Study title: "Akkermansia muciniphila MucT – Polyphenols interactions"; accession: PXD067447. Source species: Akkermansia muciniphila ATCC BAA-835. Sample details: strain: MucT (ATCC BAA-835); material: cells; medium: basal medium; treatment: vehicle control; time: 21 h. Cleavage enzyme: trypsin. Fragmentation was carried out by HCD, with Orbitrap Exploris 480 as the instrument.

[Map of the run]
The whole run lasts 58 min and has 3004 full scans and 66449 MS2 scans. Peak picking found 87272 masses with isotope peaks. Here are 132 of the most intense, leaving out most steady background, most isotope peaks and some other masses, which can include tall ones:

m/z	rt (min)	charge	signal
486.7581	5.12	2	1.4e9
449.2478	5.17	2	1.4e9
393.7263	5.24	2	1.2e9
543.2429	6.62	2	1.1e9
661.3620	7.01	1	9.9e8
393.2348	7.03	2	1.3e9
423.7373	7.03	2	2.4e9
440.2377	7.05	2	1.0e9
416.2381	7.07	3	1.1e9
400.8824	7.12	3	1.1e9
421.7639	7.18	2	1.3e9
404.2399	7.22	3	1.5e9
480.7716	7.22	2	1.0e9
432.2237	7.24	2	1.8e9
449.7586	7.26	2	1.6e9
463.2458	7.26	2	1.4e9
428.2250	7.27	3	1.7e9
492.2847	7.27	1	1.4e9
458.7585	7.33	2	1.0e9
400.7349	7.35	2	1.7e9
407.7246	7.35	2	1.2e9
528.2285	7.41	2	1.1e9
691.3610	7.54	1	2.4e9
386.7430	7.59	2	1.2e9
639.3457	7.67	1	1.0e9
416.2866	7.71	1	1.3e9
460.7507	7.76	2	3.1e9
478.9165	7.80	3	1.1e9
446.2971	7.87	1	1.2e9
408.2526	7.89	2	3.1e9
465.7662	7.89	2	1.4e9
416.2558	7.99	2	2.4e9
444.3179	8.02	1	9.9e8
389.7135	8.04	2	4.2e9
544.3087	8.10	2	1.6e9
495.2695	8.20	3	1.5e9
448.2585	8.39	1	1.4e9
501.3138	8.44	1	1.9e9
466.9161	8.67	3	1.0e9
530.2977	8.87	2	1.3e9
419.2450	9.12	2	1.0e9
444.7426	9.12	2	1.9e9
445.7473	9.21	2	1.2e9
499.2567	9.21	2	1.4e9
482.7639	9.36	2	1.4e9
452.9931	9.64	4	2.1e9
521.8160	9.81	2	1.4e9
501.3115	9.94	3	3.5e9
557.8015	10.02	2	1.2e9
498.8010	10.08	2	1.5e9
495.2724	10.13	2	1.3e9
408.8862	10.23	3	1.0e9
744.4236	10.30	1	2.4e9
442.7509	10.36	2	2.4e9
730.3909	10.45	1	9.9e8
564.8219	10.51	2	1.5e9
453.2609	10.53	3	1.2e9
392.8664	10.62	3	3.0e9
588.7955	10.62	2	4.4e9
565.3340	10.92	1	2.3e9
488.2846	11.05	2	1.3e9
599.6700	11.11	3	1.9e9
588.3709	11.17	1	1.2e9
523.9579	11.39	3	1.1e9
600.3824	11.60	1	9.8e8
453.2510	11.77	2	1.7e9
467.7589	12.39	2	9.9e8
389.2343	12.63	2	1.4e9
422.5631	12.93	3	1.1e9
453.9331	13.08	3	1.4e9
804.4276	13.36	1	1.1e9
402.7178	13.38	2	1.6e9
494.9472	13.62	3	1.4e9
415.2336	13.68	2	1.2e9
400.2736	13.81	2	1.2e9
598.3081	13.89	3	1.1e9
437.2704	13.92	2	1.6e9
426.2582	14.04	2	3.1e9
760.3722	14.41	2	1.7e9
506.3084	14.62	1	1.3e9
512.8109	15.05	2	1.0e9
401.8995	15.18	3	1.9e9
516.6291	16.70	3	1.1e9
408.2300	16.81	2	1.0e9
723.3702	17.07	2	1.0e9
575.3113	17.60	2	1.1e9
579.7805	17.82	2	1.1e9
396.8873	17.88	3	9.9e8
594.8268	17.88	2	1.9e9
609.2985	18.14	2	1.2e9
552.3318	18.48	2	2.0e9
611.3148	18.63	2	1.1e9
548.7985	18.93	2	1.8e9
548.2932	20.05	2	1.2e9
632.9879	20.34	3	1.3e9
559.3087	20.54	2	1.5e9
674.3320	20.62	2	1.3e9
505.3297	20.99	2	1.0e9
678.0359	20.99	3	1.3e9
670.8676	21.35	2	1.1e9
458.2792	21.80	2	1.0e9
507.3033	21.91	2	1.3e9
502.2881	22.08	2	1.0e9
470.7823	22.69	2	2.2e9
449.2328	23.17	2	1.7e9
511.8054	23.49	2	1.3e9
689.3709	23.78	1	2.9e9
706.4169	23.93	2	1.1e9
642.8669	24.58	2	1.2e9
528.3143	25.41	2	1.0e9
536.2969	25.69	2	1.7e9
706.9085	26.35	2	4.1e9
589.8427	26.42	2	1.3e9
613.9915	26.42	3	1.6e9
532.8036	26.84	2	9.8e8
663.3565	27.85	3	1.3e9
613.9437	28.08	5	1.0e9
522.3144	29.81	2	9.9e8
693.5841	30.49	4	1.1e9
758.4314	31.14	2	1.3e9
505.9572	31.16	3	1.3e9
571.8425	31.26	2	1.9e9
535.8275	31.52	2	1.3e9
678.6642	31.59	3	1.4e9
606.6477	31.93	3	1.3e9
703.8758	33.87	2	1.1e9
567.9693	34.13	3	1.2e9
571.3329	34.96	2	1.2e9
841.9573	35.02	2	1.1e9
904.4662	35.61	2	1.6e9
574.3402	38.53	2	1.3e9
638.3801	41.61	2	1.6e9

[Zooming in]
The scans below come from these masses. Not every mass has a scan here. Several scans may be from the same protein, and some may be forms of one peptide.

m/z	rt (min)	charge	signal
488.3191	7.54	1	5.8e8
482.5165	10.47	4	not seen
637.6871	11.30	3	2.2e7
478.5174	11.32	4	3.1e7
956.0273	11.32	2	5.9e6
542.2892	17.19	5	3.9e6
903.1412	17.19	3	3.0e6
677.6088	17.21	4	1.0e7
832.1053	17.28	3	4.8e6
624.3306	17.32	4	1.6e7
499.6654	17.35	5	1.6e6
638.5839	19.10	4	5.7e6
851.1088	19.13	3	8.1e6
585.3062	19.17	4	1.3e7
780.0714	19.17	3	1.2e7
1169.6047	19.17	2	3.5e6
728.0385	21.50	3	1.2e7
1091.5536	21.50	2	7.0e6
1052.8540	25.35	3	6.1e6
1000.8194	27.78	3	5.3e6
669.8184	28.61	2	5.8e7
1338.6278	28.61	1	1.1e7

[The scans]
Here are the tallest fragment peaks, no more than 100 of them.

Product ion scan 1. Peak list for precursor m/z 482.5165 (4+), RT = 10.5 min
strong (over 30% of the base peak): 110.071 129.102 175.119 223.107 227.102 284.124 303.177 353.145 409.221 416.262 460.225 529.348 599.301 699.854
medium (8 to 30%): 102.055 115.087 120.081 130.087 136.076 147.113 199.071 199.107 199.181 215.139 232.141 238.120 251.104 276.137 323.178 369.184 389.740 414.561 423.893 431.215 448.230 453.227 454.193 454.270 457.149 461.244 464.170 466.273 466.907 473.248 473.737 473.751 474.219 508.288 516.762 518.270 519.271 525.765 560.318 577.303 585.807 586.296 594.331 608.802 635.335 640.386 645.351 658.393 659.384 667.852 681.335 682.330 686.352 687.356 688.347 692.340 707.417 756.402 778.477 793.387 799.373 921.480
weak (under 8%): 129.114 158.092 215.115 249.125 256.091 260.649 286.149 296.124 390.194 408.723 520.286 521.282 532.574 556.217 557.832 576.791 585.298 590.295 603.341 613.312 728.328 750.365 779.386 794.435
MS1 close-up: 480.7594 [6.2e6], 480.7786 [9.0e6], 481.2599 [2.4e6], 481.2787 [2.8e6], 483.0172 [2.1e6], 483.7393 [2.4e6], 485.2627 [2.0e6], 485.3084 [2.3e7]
Ion assignments:
175.12: y1 +R
232.14: y2 +G
303.18: y3 +A
416.26: y4 +I
529.35: y5 +I
658.39: y6 +E
707.42: y13++
276.14: b2 +M[Oxidation]K
613.31: b5 +THV
521.28: b9++
585.81: b10++ +E
635.34: b11++ +V
423.89: b11+++
699.85: b12++ +E
466.91: b12+++
756.40: b13++ +I
158.09: y1-NH3
215.12: y2-NH3
286.15: y3-NH3
640.39: y6-H2O
576.79: b10-H2O++
102.06: immonium E
110.07: immonium H
129.11: immonium R
Match: M[Oxidation]KTHVKKGDEVEIIAGR, high, 98%
Source protein: Large ribosomal subunit protein uL24 (rplX, B2UQM2)

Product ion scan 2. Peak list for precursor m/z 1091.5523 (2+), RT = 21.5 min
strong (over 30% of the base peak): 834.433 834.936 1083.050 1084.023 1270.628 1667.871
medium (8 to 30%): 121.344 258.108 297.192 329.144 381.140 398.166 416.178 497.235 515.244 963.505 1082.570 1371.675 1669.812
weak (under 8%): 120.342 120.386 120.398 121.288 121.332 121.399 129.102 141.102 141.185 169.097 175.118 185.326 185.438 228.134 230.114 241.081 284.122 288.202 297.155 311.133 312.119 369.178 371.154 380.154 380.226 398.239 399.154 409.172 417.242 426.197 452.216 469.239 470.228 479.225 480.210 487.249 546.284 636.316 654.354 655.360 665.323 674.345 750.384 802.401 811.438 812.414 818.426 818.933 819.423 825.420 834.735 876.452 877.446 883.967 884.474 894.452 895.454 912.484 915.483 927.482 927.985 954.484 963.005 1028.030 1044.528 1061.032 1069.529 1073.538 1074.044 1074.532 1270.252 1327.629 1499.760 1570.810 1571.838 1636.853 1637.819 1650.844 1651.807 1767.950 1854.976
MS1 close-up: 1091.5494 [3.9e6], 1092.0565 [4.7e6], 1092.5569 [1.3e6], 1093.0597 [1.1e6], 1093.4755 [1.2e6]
Ion assignments:
175.12: y1 +R
288.20: y2 +L
417.24: y3 +E
546.28: y4 +E
674.35: y5 +Q
802.40: y6 +Q
915.48: y7 +L
1044.53: y8 +E
1270.63: y10 +PE
1371.68: y11 +T
1499.76: y12 +K
750.38: y12++
1570.81: y13 +A
1667.87: y14 +P
834.43: y14++
883.97: y15++ +V
927.48: y16++ +S
963.01: y17++ +A
258.11: b2 +QE
329.14: b3 +A
416.18: b4 +S
515.24: b5 +V
811.44: b8 +PAK
912.48: b9 +T
1650.84: y14-NH3
825.42: y14-H2O++
954.48: y17-NH3++
241.08: b2-NH3
311.13: b3-H2O
312.12: b3-NH3
398.17: b4-H2O
399.15: b4-NH3
497.24: b5-H2O
665.32: b7-H2O
894.45: b9-H2O
895.45: b9-NH3
230.11: a2
487.25: a5
1083.05: prec-NH3++
141.10: int PA-CO
169.10: int PA
297.19: int PAK
398.24: int PAKT
834.94: y14++ M+1
884.47: y15++ M+1
927.99: y16++ M+1
963.51: y17++ M+1
Match: QEASVPAKTPEELQQEELR, high, 99%
Source protein: Protein-export membrane protein SecG (Amuc_0746, B2UQ47)

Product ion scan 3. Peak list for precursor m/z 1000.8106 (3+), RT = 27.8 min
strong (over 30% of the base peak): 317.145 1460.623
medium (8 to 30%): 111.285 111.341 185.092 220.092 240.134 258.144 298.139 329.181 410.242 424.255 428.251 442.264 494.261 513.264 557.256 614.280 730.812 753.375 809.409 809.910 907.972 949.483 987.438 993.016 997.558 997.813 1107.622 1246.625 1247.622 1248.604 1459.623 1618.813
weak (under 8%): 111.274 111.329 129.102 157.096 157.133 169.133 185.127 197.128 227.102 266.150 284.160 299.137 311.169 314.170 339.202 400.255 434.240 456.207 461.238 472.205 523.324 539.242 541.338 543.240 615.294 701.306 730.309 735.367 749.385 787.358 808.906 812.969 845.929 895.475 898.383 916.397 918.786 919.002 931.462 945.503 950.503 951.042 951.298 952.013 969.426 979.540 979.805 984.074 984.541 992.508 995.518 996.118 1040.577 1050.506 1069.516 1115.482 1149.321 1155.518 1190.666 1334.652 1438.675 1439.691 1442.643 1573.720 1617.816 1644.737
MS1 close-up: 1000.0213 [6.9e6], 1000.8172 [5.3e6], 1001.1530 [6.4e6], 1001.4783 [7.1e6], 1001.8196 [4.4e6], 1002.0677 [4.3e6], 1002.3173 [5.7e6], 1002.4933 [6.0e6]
Ion assignments:
220.09: y2 +SN
317.15: y3 +P
513.26: y5 +PV
1069.52: y11
472.21: b5
543.24: b6 +A
614.28: b7 +A
701.31: b8 +S
916.40: b10 +SQ
987.44: b11 +A
1155.52: b13 +PA
1438.68: b16 +PSV
299.14: y3-H2O
1247.62: y13-H2O
1248.60: y13-NH3
898.38: b10-H2O
969.43: b11-H2O
240.13: int APA
266.15: int PAP
284.16: int PSV
298.14: int PEA
456.21: int PASAE
494.26: int PEAPV
557.26: int PASAET
Match: AAEAEAASSQAPAPSVPEAPVPASAETPVPSN, fairly high, 90%
Source protein: Protein-export membrane protein SecG (Amuc_0746, B2UQ47)

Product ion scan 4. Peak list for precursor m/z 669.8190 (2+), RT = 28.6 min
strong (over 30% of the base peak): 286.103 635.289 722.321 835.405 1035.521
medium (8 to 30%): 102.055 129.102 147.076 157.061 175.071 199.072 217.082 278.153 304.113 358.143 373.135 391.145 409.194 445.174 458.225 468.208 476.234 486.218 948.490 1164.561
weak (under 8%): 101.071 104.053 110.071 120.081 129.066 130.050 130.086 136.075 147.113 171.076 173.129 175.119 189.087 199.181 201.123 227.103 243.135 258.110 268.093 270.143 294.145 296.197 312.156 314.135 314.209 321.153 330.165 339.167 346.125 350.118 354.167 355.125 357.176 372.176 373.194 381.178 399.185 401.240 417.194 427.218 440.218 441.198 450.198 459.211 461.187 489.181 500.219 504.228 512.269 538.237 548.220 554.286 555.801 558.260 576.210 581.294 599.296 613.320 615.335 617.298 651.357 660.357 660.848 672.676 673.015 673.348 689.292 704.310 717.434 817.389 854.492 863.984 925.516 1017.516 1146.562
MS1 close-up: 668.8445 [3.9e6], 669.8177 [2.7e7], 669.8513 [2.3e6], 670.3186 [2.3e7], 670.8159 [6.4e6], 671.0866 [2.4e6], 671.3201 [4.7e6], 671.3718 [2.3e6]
Ion assignments:
147.11: y1 +K
278.15: y2 +M
409.19: y3 +M
538.24: y4 +E
635.29: y5 +P
722.32: y6 +S
835.41: y7 +L
948.49: y8 +L
1035.52: y9 +S
1164.56: y10 +E
175.07: b2 +SS
304.11: b3 +E
391.15: b4 +S
504.23: b5 +L
129.10: y1-H2O
130.09: y1-NH3
704.31: y6-H2O
817.39: y7-H2O
1017.52: y9-H2O
1146.56: y10-H2O
617.30: y11-H2O++
157.06: b2-H2O
286.10: b3-H2O
373.14: b4-H2O
486.22: b5-H2O
147.08: a2
476.23: a5
173.13: int SL-CO
189.09: int SE-CO
199.07: int SE-H2O
201.12: int SL
217.08: int SE
227.10: int PE
296.20: int SLL-H2O
312.16: int ESL-H2O
314.14: int SPE
314.21: int SLL
330.17: int ESL
358.14: int PEM
401.24: int SLLS
427.22: int LSPE
445.17: int SPEM
489.18: int PEMM
102.06: immonium E
104.05: immonium M
Match: SSESLLSPEMMK, high, 99%
Source protein: Protein-export membrane protein SecG (Amuc_0746, B2UQ47)

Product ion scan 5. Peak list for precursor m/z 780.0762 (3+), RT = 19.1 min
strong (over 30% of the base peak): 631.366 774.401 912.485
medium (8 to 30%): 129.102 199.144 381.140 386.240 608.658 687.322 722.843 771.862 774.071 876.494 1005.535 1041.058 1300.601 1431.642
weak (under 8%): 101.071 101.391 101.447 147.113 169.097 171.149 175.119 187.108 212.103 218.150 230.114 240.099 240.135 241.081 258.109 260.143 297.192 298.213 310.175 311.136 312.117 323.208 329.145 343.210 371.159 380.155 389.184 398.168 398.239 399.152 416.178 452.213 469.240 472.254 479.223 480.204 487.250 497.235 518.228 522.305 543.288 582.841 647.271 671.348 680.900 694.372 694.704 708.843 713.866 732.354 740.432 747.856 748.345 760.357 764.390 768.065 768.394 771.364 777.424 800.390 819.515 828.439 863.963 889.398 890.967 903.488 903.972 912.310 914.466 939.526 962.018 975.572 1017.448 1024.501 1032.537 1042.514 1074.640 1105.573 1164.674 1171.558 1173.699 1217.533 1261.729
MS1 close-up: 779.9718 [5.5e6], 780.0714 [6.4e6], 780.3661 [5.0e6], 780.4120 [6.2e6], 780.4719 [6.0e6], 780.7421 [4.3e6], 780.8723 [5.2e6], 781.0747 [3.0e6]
Relative to scan 2, the neutral mass is about 156.12 Da heavier. The peaks in common include that scan's b2, b3, b4, b9 and y1. Shifted by that mass, divided by the ion's charge: scan 2's y12++ to 828.44 (y13++ here), y15++ to 962.02 (y16++ here), y16++ to 1005.54 (y17++ here), y17++ to 1041.06 (y18++ here).
Ion assignments:
175.12: y1 +R
713.87: y11++
764.39: y12++ +T
828.44: y13++ +K
863.96: y14++ +A
962.02: y16++ +VP
1005.54: y17++ +S
1041.06: y18++ +A
694.37: y18+++
1105.57: y19++ +E
258.11: b2 +QE
329.15: b3 +A
416.18: b4 +S
912.49: b9
903.49: y15-H2O++
903.97: y15-NH3++
1032.54: y18-NH3++
240.10: b2-H2O
241.08: b2-NH3
311.14: b3-H2O
312.12: b3-NH3
398.17: b4-H2O
399.15: b4-NH3
497.24: b5-H2O
101.07: a1
230.11: a2
774.07: prec-H2O+++
774.40: prec-NH3+++
169.10: int PA
187.11: int SV
297.19: int PAK
398.24: int PAKT
694.70: y18+++ M+1
Match: QEASVPAKTPEELQQEELRR, fairly high, 90%
Source protein: Protein-export membrane protein SecG (Amuc_0746, B2UQ47)
Probable second peptide in the scan: VVVPPKGAAPSAVPAAK (2+, m/z 779.97): y1 147.11, b2 199.14, y2 218.15, b3 298.21, y4 386.24, y8 740.43, y11 939.53, y13 1164.67, b13 1173.70, y14 1261.73

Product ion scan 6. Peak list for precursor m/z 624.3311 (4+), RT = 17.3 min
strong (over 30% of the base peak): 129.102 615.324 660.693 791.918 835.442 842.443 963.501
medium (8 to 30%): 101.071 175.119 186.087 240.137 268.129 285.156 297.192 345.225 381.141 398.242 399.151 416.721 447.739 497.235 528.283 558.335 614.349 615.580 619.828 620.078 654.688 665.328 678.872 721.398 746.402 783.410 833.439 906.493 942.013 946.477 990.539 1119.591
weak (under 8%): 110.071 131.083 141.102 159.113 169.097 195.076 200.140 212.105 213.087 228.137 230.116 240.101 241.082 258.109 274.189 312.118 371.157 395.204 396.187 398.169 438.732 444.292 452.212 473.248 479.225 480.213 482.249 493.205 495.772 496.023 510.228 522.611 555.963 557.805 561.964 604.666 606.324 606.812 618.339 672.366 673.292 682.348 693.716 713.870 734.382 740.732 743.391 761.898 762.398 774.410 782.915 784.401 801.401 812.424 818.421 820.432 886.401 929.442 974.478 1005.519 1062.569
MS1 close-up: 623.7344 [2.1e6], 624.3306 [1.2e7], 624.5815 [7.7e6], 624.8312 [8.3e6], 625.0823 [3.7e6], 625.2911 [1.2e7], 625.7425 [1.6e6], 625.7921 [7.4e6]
Compared with scan 5, this peptide measures about 156.09 Da heavier. Shared peaks include scan 5's b2 and y1. Shifted by that mass, divided by the ion's charge: scan 5's y11++ to 791.92 (y12++ here), y12++ to 842.44 (y13++ here), y13++ to 906.49 (y14++ here), y14++ to 942.01 (y15++ here), y18+++ to 746.40 (y19+++ here).
Ion assignments:
175.12: y1 +R
557.81: y8++
614.35: y9++ +L
678.87: y10++ +E
743.39: y11++ +E
791.92: y12++ +P
528.28: y12+++
842.44: y13++ +T
561.96: y13+++
906.49: y14++ +K
604.67: y14+++
942.01: y15++ +A
990.54: y16++ +P
660.69: y16+++
693.72: y17+++ +V
746.40: y19+++ +AS
258.11: b2 +QE
734.38: y11-H2O++
782.92: y12-H2O++
783.41: y12-NH3++
833.44: y13-H2O++
240.10: b2-H2O
241.08: b2-NH3
312.12: b3-NH3
398.17: b4-H2O
399.15: b4-NH3
497.24: b5-H2O
665.33: b7-H2O
447.74: b9-H2O++
682.35: b13-NH3++
101.07: a1
230.12: a2
619.83: prec-H2O++++
620.08: prec-NH3++++
141.10: int PA-CO
169.10: int PA
200.14: int AK
297.19: int PAK
398.24: int PAKT
Match: QEASVPAKTPEELQQEELRRR, high, 99%
Source protein: Protein-export membrane protein SecG (Amuc_0746, B2UQ47)

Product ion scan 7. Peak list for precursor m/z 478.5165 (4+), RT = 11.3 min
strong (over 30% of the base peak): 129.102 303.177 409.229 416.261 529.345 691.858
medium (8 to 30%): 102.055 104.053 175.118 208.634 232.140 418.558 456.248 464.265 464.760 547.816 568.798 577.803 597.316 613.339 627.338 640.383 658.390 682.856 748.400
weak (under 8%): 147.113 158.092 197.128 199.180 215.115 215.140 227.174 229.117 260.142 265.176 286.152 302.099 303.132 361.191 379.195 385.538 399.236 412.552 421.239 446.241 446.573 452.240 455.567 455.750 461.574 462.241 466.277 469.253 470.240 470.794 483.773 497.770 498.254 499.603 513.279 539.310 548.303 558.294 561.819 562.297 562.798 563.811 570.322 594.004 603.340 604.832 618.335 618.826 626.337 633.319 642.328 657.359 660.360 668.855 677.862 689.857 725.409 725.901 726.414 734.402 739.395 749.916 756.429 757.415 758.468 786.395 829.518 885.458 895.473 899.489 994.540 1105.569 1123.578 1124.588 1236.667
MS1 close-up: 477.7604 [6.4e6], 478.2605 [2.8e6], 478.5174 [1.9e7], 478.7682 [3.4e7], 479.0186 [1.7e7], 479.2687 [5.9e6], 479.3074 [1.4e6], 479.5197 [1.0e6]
Compared with scan 1, this peptide measures about 16.00 Da lighter. Recurring here: scan 1's y1, y2, y3, y4, y5 and y6. Moved by the same mass, divided by the ion's charge: that scan's b2 to 260.14, b5 to 597.32, b9++ to 513.28, b10++ to 577.80, b11++ to 627.34.
Ion assignments:
175.12: y1 +R
232.14: y2 +G
303.18: y3 +A
416.26: y4 +I
208.63: y4++
529.35: y5 +I
265.18: y5++
658.39: y6 +E
594.00: y16+++
260.14: b2 +MK
361.19: b3 +T
498.25: b4 +H
597.32: b5 +V
725.41: b6 +K
513.28: b9++ +KGD
577.80: b10++ +E
385.54: b10+++
627.34: b11++ +V
418.56: b11+++
691.86: b12++ +E
461.57: b12+++
748.40: b13++ +I
158.09: y1-NH3
215.12: y2-NH3
286.15: y3-NH3
399.24: y4-NH3
640.38: y6-H2O
568.80: b10-H2O++
618.34: b11-H2O++
618.83: b11-NH3++
682.86: b12-H2O++
739.40: b13-H2O++
199.18: int II-CO
227.17: int II
229.12: int EV
302.10: int GDE
466.28: int KTHV
102.06: immonium E
104.05: immonium M
Match: MKTHVKKGDEVEIIAGR, high, 99%
Source protein: Large ribosomal subunit protein uL24 (rplX, B2UQM2)

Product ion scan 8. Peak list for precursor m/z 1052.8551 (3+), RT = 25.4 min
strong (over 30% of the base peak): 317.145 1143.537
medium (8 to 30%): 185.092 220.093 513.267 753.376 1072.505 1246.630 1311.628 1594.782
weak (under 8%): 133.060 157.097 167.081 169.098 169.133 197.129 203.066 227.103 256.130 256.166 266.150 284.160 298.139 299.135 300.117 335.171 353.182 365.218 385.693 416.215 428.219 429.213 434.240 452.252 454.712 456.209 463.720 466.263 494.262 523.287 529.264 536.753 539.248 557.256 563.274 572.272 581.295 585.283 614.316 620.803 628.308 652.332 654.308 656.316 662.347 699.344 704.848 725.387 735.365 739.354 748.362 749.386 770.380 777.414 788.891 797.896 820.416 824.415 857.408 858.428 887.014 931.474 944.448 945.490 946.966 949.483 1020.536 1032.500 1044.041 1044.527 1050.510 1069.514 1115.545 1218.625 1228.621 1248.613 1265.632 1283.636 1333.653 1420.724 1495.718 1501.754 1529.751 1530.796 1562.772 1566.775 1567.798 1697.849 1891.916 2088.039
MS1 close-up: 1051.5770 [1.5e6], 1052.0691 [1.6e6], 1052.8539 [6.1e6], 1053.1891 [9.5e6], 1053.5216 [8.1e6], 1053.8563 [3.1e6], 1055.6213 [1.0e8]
Relative to scan 3, this peptide measures about 156.13 Da heavier. The peaks in common include scan 3's y2, y3, y5 and y11. Moved by the same mass: that scan's b13 to 1311.63 (b14 here), b16 to 1594.78 (b17 here).
Ion assignments:
133.06: y1 +N
220.09: y2 +S
317.15: y3 +P
416.22: y4 +V
513.27: y5 +P
614.32: y6 +T
1069.51: y11
1265.63: y13 +PV
1562.77: y16 +PEA
428.22: b4
628.31: b6 +AE
699.34: b7 +A
770.38: b8 +A
385.69: b8++
857.41: b9 +S
429.21: b9++
944.45: b10 +S
1072.51: b11 +Q
536.75: b11++
1143.54: b12 +A
572.27: b12++
620.80: b13++ +P
1311.63: b14 +A
656.32: b14++
704.85: b15++ +P
1495.72: b16 +S
748.36: b16++
1594.78: b17 +V
797.90: b17++
1891.92: b20 +PEA
2088.04: b22 +PV
1044.53: b22++
1420.72: b30++
203.07: y2-NH3
299.14: y3-H2O
300.12: y3-NH3
1248.61: y13-NH3
463.72: b10-H2O++
563.27: b12-H2O++
739.35: b16-H2O++
788.89: b17-H2O++
1115.55: a12
1283.64: a14
157.10: int PS-CO
167.08: int PS-H2O
169.10: int AP
169.13: int VP-CO
185.09: int PS
197.13: int VP
227.10: int PE
256.13: int APS
266.15: int PAP
284.16: int PSV
298.14: int PEA
353.18: int PAPS
365.22: int APVP
452.25: int PAPSV
456.21: int PASAE
494.26: int PEAPV
523.29: int PVPASA
557.26: int PASAET
581.30: int PSVPEA
Match: RAAEAEAASSQAPAPSVPEAPVPASAETPVPSN, high, 99%
Source protein: Protein-export membrane protein SecG (Amuc_0746, B2UQ47)

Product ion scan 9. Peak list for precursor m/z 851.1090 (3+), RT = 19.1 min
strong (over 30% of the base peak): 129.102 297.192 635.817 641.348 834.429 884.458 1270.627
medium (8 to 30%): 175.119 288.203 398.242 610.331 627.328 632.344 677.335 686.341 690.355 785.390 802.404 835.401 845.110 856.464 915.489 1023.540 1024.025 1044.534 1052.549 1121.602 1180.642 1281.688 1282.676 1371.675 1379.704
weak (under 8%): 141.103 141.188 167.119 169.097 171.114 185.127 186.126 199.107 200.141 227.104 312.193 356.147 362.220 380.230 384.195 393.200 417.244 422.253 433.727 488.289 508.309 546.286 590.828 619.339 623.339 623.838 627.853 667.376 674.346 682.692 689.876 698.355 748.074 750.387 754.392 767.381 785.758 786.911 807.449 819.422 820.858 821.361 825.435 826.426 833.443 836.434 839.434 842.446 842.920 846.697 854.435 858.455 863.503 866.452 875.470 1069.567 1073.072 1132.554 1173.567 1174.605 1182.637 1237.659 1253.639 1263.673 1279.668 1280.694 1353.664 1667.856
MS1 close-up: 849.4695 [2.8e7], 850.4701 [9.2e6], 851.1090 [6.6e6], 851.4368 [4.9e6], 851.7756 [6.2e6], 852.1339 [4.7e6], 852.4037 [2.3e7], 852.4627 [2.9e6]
Relative to scan 2, the neutral mass is about 369.22 Da heavier. The peaks in common include that scan's y6, y7, y8, y10, y11, y12++, y14 and y14++. Moved by the same mass: that scan's b2 to 627.33 (b6 here), b3 to 698.36 (b7 here), b4 to 785.39 (b8 here), b5 to 884.46 (b9 here), b8 to 1180.64 (b12 here).
Ion assignments:
175.12: y1 +R
288.20: y2 +L
417.24: y3 +E
546.29: y4 +E
674.35: y5 +Q
802.40: y6 +Q
915.49: y7 +L
1044.53: y8 +E
1173.57: y9 +E
1270.63: y10 +P
635.82: y10++
1371.68: y11 +T
686.34: y11++
750.39: y12++ +K
1667.86: y14 +PA
834.43: y14++
627.33: b6
698.36: b7 +A
785.39: b8 +S
393.20: b8++
884.46: b9 +V
1052.55: b11 +PA
1180.64: b12 +K
590.83: b12++
1281.69: b13 +T
641.35: b13++
689.88: b14++ +P
754.39: b15++ +E
875.47: b17++ +EL
1132.55: b21++
1353.66: y11-H2O
677.34: y11-H2O++
825.44: y14-H2O++
767.38: b8-H2O
384.20: b8-H2O++
866.45: b9-H2O
433.73: b9-H2O++
1263.67: b13-H2O
632.34: b13-H2O++
186.13: a3
856.46: a9
845.11: prec-H2O+++
141.10: int PA-CO
169.10: int PA
171.11: int TP-CO
199.11: int TP
200.14: int AK
227.10: int PE
297.19: int PAK
356.15: int PEE
398.24: int PAKT
Match: AAARQEASVPAKTPEELQQEELR, high, 99%
Source protein: Protein-export membrane protein SecG (Amuc_0746, B2UQ47)

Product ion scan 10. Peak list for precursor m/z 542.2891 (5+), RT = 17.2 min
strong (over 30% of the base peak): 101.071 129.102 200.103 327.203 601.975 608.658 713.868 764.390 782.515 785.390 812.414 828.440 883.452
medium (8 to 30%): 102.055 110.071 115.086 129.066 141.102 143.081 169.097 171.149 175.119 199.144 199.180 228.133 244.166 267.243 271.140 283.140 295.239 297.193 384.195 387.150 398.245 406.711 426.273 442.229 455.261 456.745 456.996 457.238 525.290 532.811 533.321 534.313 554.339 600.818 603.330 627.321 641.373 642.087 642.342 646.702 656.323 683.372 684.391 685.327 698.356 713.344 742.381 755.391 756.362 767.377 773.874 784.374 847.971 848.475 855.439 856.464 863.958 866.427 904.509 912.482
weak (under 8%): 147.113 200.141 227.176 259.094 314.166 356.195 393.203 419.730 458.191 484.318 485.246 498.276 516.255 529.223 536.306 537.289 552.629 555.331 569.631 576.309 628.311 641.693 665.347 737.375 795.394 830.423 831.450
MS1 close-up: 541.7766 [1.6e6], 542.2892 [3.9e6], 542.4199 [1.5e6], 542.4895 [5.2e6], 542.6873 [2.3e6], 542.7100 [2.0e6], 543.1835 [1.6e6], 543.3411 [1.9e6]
Against scan 9, this peptide measures about 156.10 Da heavier. Shared peaks include that scan's b6, b7, b8, b8++ and y1. Moved by the same mass, divided by the ion's charge: that scan's y10++ to 713.87 (y11++ here), y11++ to 764.39 (y12++ here), y12++ to 828.44 (y13++ here), y14++ to 912.48 (y15++ here).
Ion assignments:
175.12: y1 +R
536.31: y8++
600.82: y9++ +E
665.35: y10++ +E
713.87: y11++ +P
764.39: y12++ +T
828.44: y13++ +K
552.63: y13+++
863.96: y14++ +A
576.31: y14+++
912.48: y15++ +P
608.66: y15+++
641.69: y16+++ +V
737.38: y19+++ +EAS
143.08: b2 +AA
498.28: b5 +ARQ
627.32: b6 +E
314.17: b6++
698.36: b7 +A
785.39: b8 +S
393.20: b8++
555.33: y4-H2O
684.39: y5-H2O
855.44: y14-NH3++
767.38: b8-H2O
384.20: b8-H2O++
115.09: a2
297.19: int PAK
327.20: int KTP
387.15: int QEE
485.25: int ARQE
101.07: immonium Q
102.06: immonium E
Match: AAARQEASVPAKTPEELQQEELRR, high, 99%
Source protein: Protein-export membrane protein SecG (Amuc_0746, B2UQ47)

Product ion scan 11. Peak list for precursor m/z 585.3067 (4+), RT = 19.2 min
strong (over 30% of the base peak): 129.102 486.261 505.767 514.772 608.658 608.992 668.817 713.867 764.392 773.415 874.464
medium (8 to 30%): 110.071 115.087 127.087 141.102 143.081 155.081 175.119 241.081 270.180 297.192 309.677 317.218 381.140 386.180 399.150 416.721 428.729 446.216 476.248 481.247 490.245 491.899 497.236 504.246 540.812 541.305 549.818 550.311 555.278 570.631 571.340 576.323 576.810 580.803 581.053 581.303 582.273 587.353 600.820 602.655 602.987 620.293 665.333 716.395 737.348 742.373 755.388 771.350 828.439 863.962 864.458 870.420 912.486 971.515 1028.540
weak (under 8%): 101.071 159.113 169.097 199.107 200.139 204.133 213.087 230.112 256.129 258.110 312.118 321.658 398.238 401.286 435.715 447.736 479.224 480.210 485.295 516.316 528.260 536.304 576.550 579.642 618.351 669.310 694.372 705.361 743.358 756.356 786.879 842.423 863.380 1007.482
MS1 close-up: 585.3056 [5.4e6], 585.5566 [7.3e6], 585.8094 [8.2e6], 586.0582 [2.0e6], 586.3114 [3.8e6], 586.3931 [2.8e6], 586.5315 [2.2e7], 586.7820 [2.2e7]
Same neutral mass as scan 5, at another charge and at about the same time. Recurring here: that scan's b2, b9, y1, y11++, y12++, y13++, y14++ and y18+++.
Ion assignments:
175.12: y1 +R
536.30: y8++
600.82: y9++ +E
713.87: y11++ +PE
476.25: y11+++
764.39: y12++ +T
828.44: y13++ +K
863.96: y14++ +A
608.66: y15+++ +P
694.37: y18+++ +ASV
258.11: b2 +QE
912.49: b9
705.36: y11-NH3++
755.39: y12-H2O++
241.08: b2-NH3
312.12: b3-NH3
399.15: b4-NH3
497.24: b5-H2O
447.74: b9-H2O++
101.07: a1
230.11: a2
580.80: prec-H2O++++
581.05: prec-NH3++++
297.19: int PAK
398.24: int PAKT
581.30: prec-NH3++++ M+1
608.99: y15+++ M+1
864.46: y14++ M+1
Match: QEASVPAKTPEELQQEELRR, high, 99%
Source protein: Protein-export membrane protein SecG (Amuc_0746, B2UQ47)

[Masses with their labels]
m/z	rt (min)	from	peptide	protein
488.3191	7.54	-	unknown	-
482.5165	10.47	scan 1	M[Oxidation]KTHVKKGDEVEIIAGR	rplX
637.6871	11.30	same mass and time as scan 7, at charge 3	MKTHVKKGDEVEIIAGR	rplX
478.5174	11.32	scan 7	MKTHVKKGDEVEIIAGR	rplX
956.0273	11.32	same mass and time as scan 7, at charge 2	MKTHVKKGDEVEIIAGR	rplX
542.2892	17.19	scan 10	AAARQEASVPAKTPEELQQEELRR	Protein-export membrane protein SecG (B2UQ47)
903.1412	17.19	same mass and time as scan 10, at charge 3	AAARQEASVPAKTPEELQQEELRR	Protein-export membrane protein SecG (B2UQ47)
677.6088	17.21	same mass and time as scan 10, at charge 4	AAARQEASVPAKTPEELQQEELRR	Protein-export membrane protein SecG (B2UQ47)
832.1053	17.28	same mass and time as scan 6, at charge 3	QEASVPAKTPEELQQEELRRR	Protein-export membrane protein SecG (B2UQ47)
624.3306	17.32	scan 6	QEASVPAKTPEELQQEELRRR	Protein-export membrane protein SecG (B2UQ47)
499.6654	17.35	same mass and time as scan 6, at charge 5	QEASVPAKTPEELQQEELRRR	Protein-export membrane protein SecG (B2UQ47)
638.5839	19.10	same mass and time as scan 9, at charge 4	AAARQEASVPAKTPEELQQEELR	Protein-export membrane protein SecG (B2UQ47)
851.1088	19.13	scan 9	AAARQEASVPAKTPEELQQEELR	Protein-export membrane protein SecG (B2UQ47)
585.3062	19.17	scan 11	QEASVPAKTPEELQQEELRR	Protein-export membrane protein SecG (B2UQ47)
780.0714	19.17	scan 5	QEASVPAKTPEELQQEELRR	Protein-export membrane protein SecG (B2UQ47)
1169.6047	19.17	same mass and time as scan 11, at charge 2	QEASVPAKTPEELQQEELRR	Protein-export membrane protein SecG (B2UQ47)
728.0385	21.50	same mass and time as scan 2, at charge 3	QEASVPAKTPEELQQEELR	Protein-export membrane protein SecG (B2UQ47)
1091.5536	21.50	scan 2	QEASVPAKTPEELQQEELR	Protein-export membrane protein SecG (B2UQ47)
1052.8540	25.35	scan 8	RAAEAEAASSQAPAPSVPEAPVPASAETPVPSN	Protein-export membrane protein SecG (B2UQ47)
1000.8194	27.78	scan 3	AAEAEAASSQAPAPSVPEAPVPASAETPVPSN	Protein-export membrane protein SecG (B2UQ47)
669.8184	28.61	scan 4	SSESLLSPEMMK	Protein-export membrane protein SecG (B2UQ47)
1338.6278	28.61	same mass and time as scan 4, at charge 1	SSESLLSPEMMK	Protein-export membrane protein SecG (B2UQ47)

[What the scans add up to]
- Scans 2, 3, 4, 5, 6, 8, 9, 10 and 11: 8 peptides of Protein-export membrane protein SecG (Amuc_0746, B2UQ47). These scans cover residues 91-159 of its 159 residues.